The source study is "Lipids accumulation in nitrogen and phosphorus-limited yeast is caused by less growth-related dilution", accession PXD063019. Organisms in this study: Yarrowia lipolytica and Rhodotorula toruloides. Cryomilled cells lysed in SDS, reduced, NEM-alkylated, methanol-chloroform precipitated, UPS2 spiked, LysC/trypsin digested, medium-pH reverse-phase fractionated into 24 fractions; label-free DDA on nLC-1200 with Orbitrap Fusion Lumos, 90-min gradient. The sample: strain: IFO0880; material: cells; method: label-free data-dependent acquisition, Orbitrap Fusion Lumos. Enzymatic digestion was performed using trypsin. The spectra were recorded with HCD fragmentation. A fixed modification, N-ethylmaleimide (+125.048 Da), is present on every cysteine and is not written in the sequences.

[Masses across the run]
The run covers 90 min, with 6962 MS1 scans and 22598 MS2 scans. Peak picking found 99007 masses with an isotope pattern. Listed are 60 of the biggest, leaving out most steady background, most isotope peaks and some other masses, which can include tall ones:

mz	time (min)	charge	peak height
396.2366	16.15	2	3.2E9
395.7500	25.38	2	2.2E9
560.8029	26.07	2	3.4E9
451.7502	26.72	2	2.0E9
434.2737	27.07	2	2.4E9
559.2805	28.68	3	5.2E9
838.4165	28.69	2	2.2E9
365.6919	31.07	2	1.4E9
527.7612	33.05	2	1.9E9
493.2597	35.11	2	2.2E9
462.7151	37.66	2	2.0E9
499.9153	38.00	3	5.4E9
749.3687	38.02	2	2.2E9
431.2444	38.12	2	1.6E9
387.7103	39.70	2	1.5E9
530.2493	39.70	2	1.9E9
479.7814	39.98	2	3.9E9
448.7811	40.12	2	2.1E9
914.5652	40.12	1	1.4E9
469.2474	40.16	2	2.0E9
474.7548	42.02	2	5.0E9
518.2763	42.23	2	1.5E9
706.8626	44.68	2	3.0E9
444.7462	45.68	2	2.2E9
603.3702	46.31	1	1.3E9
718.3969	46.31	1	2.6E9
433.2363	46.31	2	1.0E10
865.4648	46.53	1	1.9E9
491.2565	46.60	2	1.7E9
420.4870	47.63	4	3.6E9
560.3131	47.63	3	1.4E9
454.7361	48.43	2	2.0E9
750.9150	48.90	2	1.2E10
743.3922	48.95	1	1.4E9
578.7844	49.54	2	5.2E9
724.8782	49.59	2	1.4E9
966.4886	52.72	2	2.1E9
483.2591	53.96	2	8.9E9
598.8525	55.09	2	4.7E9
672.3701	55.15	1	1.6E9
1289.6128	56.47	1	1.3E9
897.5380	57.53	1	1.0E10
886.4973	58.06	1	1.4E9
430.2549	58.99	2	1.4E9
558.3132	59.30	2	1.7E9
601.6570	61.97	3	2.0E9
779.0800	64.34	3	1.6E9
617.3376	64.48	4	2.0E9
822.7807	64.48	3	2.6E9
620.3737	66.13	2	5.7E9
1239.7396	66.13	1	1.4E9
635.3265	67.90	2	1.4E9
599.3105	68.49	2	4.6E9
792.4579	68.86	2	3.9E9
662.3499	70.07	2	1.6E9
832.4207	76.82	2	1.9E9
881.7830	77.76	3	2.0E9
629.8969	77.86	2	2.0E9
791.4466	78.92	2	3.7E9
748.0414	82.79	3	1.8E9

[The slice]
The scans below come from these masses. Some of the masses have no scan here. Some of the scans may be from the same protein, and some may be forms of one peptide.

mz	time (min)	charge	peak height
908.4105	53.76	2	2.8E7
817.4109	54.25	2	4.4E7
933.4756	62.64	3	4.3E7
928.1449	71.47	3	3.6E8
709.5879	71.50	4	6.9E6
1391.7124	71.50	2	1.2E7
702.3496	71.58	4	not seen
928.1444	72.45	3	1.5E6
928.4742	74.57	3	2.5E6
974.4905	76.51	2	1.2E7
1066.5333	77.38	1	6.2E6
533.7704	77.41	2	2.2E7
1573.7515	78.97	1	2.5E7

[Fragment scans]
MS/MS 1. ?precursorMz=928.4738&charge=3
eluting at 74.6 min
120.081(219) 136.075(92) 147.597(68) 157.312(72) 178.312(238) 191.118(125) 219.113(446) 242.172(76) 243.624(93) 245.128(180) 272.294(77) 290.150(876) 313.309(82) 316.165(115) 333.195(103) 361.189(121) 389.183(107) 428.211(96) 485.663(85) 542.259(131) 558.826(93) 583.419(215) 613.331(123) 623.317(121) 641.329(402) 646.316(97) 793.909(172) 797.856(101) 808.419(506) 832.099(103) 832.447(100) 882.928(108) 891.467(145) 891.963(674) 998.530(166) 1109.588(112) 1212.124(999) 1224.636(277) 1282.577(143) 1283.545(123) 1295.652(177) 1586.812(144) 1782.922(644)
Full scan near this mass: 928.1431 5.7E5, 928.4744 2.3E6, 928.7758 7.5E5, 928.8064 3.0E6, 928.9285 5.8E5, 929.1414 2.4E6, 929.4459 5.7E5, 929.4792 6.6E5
First choice: FAAAPSTAANVPVYQAN[Deamidated]EEHMPILIK
Estimated confidence: moderate, 80%
Peak identities: 583.419 y5+, 1109.588 y9+, 1224.636 y10+, 1295.652 y11+, 1586.812 y13+, 793.909 y13++, 1782.922 y15+, 891.963 y15++, 998.530 y17++, 1212.124 y22++, 832.099 y23+++, 219.113 b2+, 290.150 b3+, 361.189 b4+, 646.316 b7+, 191.118 a2+, 333.195 a4+, 542.259 PSTAAN internal, 120.081 imm(F), 136.075 imm(Y)

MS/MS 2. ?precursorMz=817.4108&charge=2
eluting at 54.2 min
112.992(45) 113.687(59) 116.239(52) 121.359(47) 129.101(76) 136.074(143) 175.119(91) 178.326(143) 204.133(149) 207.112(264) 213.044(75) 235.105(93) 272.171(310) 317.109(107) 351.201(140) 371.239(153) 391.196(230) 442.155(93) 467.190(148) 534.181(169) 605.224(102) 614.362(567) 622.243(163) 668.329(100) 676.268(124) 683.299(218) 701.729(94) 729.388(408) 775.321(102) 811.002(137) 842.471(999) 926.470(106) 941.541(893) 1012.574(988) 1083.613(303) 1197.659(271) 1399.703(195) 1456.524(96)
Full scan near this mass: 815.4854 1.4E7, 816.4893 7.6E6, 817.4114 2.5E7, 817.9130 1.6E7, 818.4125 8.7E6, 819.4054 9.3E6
First choice: AYSDNAAVIDGSVVPR
Estimated confidence: very high, 99%
Peak identities: 175.119 y1+, 272.171 y2+, 371.239 y3+, 614.362 y6+, 729.388 y7+, 842.471 y8+, 941.541 y9+, 1012.574 y10+, 1083.613 y11+, 1197.659 y12+, 1399.703 y14+, 235.105 b2+, 622.243 b6+, 534.181 b5-NH3+, 605.224 b6-NH3+, 775.321 b8-NH3+, 207.112 a2+, 317.109 SDN internal, 136.074 imm(Y)

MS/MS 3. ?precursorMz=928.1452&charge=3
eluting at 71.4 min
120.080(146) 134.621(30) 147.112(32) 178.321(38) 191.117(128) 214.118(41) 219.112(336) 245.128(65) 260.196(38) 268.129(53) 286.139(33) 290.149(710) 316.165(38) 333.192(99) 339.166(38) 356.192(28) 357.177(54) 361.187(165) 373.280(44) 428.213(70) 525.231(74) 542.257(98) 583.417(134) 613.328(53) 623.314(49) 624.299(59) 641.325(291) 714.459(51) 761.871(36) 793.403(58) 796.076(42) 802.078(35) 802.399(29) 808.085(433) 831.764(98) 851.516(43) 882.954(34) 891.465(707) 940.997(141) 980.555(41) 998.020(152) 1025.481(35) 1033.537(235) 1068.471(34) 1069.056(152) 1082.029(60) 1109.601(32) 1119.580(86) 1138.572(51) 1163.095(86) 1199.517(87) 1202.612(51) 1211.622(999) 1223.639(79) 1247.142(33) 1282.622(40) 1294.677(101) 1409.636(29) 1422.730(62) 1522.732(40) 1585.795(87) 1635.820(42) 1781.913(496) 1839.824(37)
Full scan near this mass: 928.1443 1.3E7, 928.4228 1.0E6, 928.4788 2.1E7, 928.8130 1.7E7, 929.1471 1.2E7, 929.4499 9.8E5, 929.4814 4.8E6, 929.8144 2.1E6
First choice: FAAAPSTAANVPVYQANEEHMPILIK
Estimated confidence: very high, 99%
Peak identities: 147.112 y1+, 260.196 y2+, 373.280 y3+, 583.417 y5+, 714.459 y6+, 851.516 y7+, 980.555 y8+, 1109.601 y9+, 1223.639 y10+, 1294.677 y11+, 1422.730 y12+, 1585.795 y13+, 793.403 y13++, 1781.913 y15+, 891.465 y15++, 940.997 y16++, 998.020 y17++, 1033.537 y18++, 1069.056 y19++, 1119.580 y20++, 1163.095 y21++, 1211.622 y22++, 1247.142 y23++, 831.764 y23+++, 219.112 b2+, 290.149 b3+, 361.187 b4+, 882.954 y15-NH3++, 1202.612 y22-H2O++, 191.117 a2+, 333.192 a4+, 214.118 NV internal, 268.129 PST-H2O internal, 286.139 PST internal, 356.192 AANV internal, 357.177 APST internal, 428.213 PSTAA internal, 542.257 PSTAAN internal, 120.080 imm(F)

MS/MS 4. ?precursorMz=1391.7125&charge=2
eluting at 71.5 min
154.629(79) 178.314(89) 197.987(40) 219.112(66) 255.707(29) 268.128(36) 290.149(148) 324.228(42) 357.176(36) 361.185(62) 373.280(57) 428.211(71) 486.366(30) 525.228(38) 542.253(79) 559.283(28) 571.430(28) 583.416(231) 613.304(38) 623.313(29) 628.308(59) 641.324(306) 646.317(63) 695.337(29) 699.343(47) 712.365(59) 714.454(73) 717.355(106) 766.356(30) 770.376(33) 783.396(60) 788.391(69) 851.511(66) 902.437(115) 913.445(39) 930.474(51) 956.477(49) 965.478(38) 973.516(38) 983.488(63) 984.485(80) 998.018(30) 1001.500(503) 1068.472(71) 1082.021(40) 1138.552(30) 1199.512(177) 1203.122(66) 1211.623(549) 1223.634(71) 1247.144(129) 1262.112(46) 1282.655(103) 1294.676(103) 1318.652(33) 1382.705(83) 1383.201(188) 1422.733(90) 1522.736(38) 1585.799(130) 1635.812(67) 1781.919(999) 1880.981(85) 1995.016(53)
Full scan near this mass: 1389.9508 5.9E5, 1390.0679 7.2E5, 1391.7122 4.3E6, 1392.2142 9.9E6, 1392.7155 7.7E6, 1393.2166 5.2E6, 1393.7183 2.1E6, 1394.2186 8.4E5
Same neutral mass as scan 3, at another charge and at about the same time. The peaks in common include scan 3's y10+, y11+, y12+, y13+, y15+, y17++, y22++ and y23++.
First choice: FAAAPSTAANVPVYQANEEHMPILIK
Estimated confidence: very high, 99%
Peak identities: 373.280 y3+, 486.366 y4+, 583.416 y5+, 714.454 y6+, 851.511 y7+, 1223.634 y10+, 1294.676 y11+, 1422.733 y12+, 1585.799 y13+, 1781.919 y15+, 1880.981 y16+, 1995.016 y17+, 998.018 y17++, 1211.623 y22++, 1247.144 y23++, 1282.655 y24++, 219.112 b2+, 290.149 b3+, 361.185 b4+, 646.317 b7+, 717.355 b8+, 788.391 b9+, 902.437 b10+, 1001.500 b11+, 1262.112 b24++, 1318.652 b25++, 628.308 b7-H2O+, 699.343 b8-H2O+, 770.376 b9-H2O+, 983.488 b11-H2O+, 984.485 b11-NH3+, 1382.705 precursor-H2O++, 1383.201 precursor-NH3++, 324.228 PIL internal, 357.176 APST internal, 428.211 PSTAA internal, 542.253 PSTAAN internal, 559.283 PVYQA internal

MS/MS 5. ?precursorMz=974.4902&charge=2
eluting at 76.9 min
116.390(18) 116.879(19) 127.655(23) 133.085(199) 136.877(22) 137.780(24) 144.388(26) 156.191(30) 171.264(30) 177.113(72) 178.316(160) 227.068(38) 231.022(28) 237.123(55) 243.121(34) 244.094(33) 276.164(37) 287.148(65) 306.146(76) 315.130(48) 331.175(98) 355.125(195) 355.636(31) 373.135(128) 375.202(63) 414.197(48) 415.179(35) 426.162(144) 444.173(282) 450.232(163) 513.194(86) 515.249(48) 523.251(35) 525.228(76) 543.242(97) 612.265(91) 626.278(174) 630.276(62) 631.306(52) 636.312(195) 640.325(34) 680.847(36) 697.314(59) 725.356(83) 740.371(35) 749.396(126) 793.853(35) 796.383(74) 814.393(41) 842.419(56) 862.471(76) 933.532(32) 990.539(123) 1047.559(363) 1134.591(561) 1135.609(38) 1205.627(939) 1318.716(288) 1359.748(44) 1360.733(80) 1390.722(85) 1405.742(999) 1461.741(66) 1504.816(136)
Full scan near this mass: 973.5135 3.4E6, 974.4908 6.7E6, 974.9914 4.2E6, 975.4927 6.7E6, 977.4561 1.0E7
First choice: EDQAVSIASGGALLWSSTR
Estimated confidence: very high, 99%
Peak identities: 276.164 y2+, 450.232 y4+, 636.312 y5+, 749.396 y6+, 862.471 y7+, 990.539 y9+, 1047.559 y10+, 1134.591 y11+, 1205.627 y12+, 1318.716 y13+, 1405.742 y14+, 1504.816 y15+, 373.135 b3+, 444.173 b4+, 543.242 b5+, 630.276 b6+, 814.393 b8+, 227.068 b2-H2O+, 355.125 b3-H2O+, 426.162 b4-H2O+, 525.228 b5-H2O+, 612.265 b6-H2O+, 725.356 b7-H2O+, 796.383 b8-H2O+, 515.249 a5+, 244.094 DQ internal, 315.130 DQA internal, 414.197 DQAV internal

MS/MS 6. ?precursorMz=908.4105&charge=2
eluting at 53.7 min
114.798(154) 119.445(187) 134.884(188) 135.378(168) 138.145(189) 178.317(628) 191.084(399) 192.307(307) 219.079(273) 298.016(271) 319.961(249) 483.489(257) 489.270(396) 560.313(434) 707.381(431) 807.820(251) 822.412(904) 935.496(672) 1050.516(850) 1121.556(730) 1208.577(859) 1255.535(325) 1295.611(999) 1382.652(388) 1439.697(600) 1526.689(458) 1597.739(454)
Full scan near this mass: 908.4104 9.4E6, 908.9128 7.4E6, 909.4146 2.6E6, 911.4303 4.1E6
First choice: SMASGSSSADLDFASVQR
Estimated confidence: very high, 99%
Peak identities: 489.270 y4+, 560.313 y5+, 707.381 y6+, 822.412 y7+, 935.496 y8+, 1050.516 y9+, 1121.556 y10+, 1208.577 y11+, 1295.611 y12+, 1382.652 y13+, 1439.697 y14+, 1526.689 y15+, 1597.739 y16+, 219.079 b2+, 191.084 a2+

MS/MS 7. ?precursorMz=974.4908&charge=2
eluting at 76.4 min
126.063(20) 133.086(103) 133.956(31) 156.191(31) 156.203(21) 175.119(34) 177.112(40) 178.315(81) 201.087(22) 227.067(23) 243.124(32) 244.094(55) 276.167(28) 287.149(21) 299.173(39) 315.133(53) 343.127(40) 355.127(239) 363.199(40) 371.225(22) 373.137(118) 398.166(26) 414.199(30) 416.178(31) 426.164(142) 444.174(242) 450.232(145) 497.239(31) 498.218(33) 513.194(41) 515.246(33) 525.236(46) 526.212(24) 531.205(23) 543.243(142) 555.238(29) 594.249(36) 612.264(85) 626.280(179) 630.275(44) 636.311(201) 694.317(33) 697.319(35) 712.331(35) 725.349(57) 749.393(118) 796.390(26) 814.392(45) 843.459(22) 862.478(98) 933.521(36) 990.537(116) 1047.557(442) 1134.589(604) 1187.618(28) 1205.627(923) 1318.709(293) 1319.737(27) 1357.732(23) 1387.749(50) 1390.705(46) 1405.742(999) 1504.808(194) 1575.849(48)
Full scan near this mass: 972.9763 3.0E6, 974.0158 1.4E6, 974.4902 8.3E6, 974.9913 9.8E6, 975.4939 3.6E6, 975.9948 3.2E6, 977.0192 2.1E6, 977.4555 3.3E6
The same precursor as scan 5 and at about the same time. Shared peaks include that scan's y7+, y9+, y10+, y11+, y12+, y13+, y14+ and y15+.
First choice: EDQAVSIASGGALLWSSTR
Estimated confidence: very high, 99%
Peak identities: 175.119 y1+, 276.167 y2+, 363.199 y3+, 450.232 y4+, 636.311 y5+, 749.393 y6+, 862.478 y7+, 933.521 y8+, 990.537 y9+, 1047.557 y10+, 1134.589 y11+, 1205.627 y12+, 1318.709 y13+, 1405.742 y14+, 1504.808 y15+, 1575.849 y16+, 373.137 b3+, 444.174 b4+, 543.243 b5+, 630.275 b6+, 814.392 b8+, 1187.618 y12-H2O+, 843.459 y17-H2O++, 227.067 b2-H2O+, 355.127 b3-H2O+, 426.164 b4-H2O+, 525.236 b5-H2O+, 526.212 b5-NH3+, 612.264 b6-H2O+, 725.349 b7-H2O+, 796.390 b8-H2O+, 416.178 a4+, 515.246 a5+, 244.094 DQ internal, 299.173 QAV internal, 414.199 DQAV internal

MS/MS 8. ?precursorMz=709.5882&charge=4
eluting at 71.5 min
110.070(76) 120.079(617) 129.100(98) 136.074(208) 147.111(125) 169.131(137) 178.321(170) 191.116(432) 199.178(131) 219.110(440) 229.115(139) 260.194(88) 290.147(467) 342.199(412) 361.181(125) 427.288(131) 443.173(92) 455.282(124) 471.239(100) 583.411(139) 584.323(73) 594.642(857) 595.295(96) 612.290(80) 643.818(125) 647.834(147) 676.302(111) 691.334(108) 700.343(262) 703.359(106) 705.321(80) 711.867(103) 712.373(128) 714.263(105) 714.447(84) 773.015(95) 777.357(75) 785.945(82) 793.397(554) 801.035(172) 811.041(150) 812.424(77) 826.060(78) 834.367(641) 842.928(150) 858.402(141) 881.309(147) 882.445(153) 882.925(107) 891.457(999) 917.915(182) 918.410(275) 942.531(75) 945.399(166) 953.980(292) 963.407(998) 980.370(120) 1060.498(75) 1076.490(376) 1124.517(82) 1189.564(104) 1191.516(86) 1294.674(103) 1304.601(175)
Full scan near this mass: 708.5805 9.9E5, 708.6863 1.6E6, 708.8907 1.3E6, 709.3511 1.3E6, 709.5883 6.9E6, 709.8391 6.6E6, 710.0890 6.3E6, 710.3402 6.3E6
First choice: no confident match

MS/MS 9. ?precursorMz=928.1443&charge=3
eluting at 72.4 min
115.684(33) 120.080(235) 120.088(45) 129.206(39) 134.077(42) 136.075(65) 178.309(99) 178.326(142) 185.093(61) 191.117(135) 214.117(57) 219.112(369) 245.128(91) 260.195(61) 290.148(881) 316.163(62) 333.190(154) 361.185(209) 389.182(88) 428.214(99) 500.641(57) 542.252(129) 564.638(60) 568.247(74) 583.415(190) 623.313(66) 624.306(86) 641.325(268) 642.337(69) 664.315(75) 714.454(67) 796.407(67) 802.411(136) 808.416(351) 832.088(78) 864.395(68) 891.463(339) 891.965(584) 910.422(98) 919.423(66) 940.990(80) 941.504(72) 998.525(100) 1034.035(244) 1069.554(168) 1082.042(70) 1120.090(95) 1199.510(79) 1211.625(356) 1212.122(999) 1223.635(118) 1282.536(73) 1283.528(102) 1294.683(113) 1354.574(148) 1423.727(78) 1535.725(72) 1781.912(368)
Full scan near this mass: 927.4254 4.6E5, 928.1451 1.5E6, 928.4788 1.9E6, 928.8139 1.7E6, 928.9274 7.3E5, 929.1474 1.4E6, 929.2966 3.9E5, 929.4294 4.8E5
The same neutral mass as scan 4, in a different charge state. Recurring here: scan 4's b3+, b4+, y5+, y6+, y10+, y11+, y15+ and y22++.
First choice: FAAAPSTAANVPVYQANEEHMPILIK
Estimated confidence: high, 90%
Peak identities: 260.195 y2+, 583.415 y5+, 714.454 y6+, 1223.635 y10+, 1294.683 y11+, 1781.912 y15+, 891.463 y15++, 940.990 y16++, 1211.625 y22++, 219.112 b2+, 290.148 b3+, 361.185 b4+, 191.117 a2+, 333.190 a4+, 214.117 AAA internal, 428.214 PSTAA internal, 542.252 PSTAAN internal, 120.080 imm(F), 136.075 imm(Y), 891.965 y15++ iso1, 1212.122 y22++ iso1

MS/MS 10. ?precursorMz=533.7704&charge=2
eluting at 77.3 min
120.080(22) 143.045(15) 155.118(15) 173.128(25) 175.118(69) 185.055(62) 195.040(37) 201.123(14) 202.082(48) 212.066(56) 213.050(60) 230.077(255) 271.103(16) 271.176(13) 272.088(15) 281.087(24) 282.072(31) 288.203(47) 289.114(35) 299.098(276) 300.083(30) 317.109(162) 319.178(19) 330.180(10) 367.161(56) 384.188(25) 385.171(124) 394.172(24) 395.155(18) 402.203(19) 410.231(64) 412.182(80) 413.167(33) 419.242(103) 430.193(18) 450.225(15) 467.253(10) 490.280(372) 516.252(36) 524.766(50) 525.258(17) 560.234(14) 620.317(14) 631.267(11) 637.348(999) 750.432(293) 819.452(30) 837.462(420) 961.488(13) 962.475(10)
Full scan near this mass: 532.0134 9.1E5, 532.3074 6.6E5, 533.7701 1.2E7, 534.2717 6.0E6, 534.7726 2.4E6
First choice: DNSLFAMIR
Estimated confidence: very high, 99%
Peak identities: 175.118 y1+, 288.203 y2+, 419.242 y3+, 490.280 y4+, 637.348 y5+, 319.178 y5++, 750.432 y6+, 837.462 y7+, 230.077 b2+, 317.109 b3+, 430.193 b4+, 271.176 y2-NH3+, 620.317 y5-NH3+, 819.452 y7-H2O+, 410.231 y7-H2O++, 467.253 y8-H2O++, 212.066 b2-H2O+, 213.050 b2-NH3+, 299.098 b3-H2O+, 300.083 b3-NH3+, 412.182 b4-H2O+, 413.167 b4-NH3+, 560.234 b5-NH3+, 631.267 b6-NH3+, 202.082 a2+, 289.114 a3+, 524.766 precursor-H2O++, 525.258 precursor-NH3++, 173.128 SL-CO internal, 201.123 SL internal, 120.080 imm(F)

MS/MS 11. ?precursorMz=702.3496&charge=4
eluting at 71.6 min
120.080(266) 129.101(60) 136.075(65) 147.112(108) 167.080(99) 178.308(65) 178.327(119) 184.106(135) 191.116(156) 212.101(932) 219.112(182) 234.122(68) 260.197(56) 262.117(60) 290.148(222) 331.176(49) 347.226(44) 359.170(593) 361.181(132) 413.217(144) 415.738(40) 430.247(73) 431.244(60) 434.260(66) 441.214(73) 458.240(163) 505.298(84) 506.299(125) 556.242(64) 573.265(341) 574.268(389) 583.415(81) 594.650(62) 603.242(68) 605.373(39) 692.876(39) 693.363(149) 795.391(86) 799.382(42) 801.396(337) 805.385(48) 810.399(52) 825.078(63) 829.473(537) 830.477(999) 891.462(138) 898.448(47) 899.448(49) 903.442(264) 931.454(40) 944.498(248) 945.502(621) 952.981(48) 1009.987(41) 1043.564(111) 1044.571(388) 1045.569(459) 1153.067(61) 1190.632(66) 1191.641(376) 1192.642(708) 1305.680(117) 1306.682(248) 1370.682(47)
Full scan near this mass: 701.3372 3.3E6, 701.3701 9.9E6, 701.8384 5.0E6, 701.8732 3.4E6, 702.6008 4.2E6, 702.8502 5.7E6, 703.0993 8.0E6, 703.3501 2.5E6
First choice: FAAAPSTAANVPVYQANEEHMPILIK and an aluminium ion in place of three protons (+23.958 Da), position not fixed by the fragments
Estimated confidence: low, 40%
Peak identities: 147.112 y1+, 260.197 y2+, 583.415 y5+, 805.385 y13++, 903.442 y15++, 952.981 y16++, 1009.987 y17++, 219.112 b2+, 290.148 b3+, 361.181 b4+, 458.240 b5+, 129.101 y1-H2O+, 191.116 a2+, 120.080 imm(F), 136.075 imm(Y)

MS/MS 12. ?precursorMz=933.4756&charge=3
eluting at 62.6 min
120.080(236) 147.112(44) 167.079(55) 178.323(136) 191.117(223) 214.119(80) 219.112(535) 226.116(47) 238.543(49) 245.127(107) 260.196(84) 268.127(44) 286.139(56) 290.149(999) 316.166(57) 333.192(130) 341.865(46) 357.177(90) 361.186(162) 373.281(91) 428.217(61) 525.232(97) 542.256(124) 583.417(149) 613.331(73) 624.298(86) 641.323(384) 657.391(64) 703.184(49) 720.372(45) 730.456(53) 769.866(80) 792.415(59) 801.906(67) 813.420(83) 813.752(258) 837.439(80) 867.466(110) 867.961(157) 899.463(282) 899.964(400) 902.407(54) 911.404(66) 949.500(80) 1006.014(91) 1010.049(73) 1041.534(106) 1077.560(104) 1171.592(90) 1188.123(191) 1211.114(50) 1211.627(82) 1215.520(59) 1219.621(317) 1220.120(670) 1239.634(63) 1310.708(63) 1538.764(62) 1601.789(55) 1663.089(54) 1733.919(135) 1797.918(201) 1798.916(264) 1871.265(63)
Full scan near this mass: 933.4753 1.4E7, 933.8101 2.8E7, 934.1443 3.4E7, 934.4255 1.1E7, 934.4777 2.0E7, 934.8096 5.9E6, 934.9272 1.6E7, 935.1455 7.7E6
Compared with scan 3, this peptide measures about 15.99 Da heavier. Shared peaks include that scan's b2+, b3+, b4+, y1+, y2+, y3+ and y5+. Shifted by that mass, divided by the ion's charge: scan 3's y6+ to 730.456, y10+ to 1239.634, y13+ to 1601.789, y15+ to 1797.918, y15++ to 899.463.
First choice: FAAAPSTAANVPVYQANEEHM[Oxidation]PILIK
Estimated confidence: very high, 99%
Peak identities: 147.112 y1+, 260.196 y2+, 373.281 y3+, 583.417 y5+, 730.456 y6+, 1239.634 y10+, 1601.789 y13+, 1797.918 y15+, 899.463 y15++, 1006.014 y17++, 1041.534 y18++, 1219.621 y22++, 219.112 b2+, 290.149 b3+, 361.186 b4+, 1733.919 y15-CH4SO+, 867.466 y15-CH4SO++, 1211.114 y22-NH3++, 191.117 a2+, 333.192 a4+, 214.119 NV internal, 268.127 PST-H2O internal, 286.139 PST internal, 357.177 APST internal, 542.256 PSTAAN internal, 120.080 imm(F), 867.961 y15-CH4SO++ iso1, 899.964 y15++ iso1, 1220.120 y22++ iso1, 1798.916 y15+ iso1

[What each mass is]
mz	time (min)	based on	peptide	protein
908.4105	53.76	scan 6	SMASGSSSADLDFASVQR	Phosphoribosylformylglycinamidine synthase (A0A0K3CGM3)
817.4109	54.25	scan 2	AYSDNAAVIDGSVVPR	Phosphoribosylformylglycinamidine synthase (A0A0K3CGM3)
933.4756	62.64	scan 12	FAAAPSTAANVPVYQANEEHM[Oxidation]PILIK	Phosphoribosylformylglycinamidine synthase (A0A0K3CGM3)
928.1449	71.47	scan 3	FAAAPSTAANVPVYQANEEHMPILIK	Phosphoribosylformylglycinamidine synthase (A0A0K3CGM3)
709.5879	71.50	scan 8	unlabelled	-
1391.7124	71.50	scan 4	FAAAPSTAANVPVYQANEEHMPILIK	Phosphoribosylformylglycinamidine synthase (A0A0K3CGM3)
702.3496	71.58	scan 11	FAAAPSTAANVPVYQANEEHMPILIK with an aluminium ion in place of three protons (+23.958 Da) (unlocalised) (only a guess)	Phosphoribosylformylglycinamidine synthase (A0A0K3CGM3), if the peptide is right
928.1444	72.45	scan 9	FAAAPSTAANVPVYQANEEHMPILIK	Phosphoribosylformylglycinamidine synthase (A0A0K3CGM3)
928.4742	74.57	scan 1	FAAAPSTAANVPVYQAN[Deamidated]EEHMPILIK (uncertain)	Phosphoribosylformylglycinamidine synthase (A0A0K3CGM3), if the peptide is right
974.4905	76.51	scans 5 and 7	EDQAVSIASGGALLWSSTR	Phosphoribosylformylglycinamidine synthase (A0A0K3CGM3)
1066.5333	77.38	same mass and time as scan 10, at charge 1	DNSLFAMIR	Phosphoribosylformylglycinamidine synthase (A0A0K3CGM3)
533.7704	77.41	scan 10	DNSLFAMIR	Phosphoribosylformylglycinamidine synthase (A0A0K3CGM3)
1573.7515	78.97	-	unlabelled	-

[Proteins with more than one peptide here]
- Scans 2, 3, 4, 5, 6, 7, 9, 10 and 12: 5 peptides of Phosphoribosylformylglycinamidine synthase (FGENESH: predicted gene_6.483, A0A0K3CGM3). These scans cover residues 263-271, 284-325, 493-510 and 1024-1042 of its 1370 residues. Scans 1 and 11 may belong here too.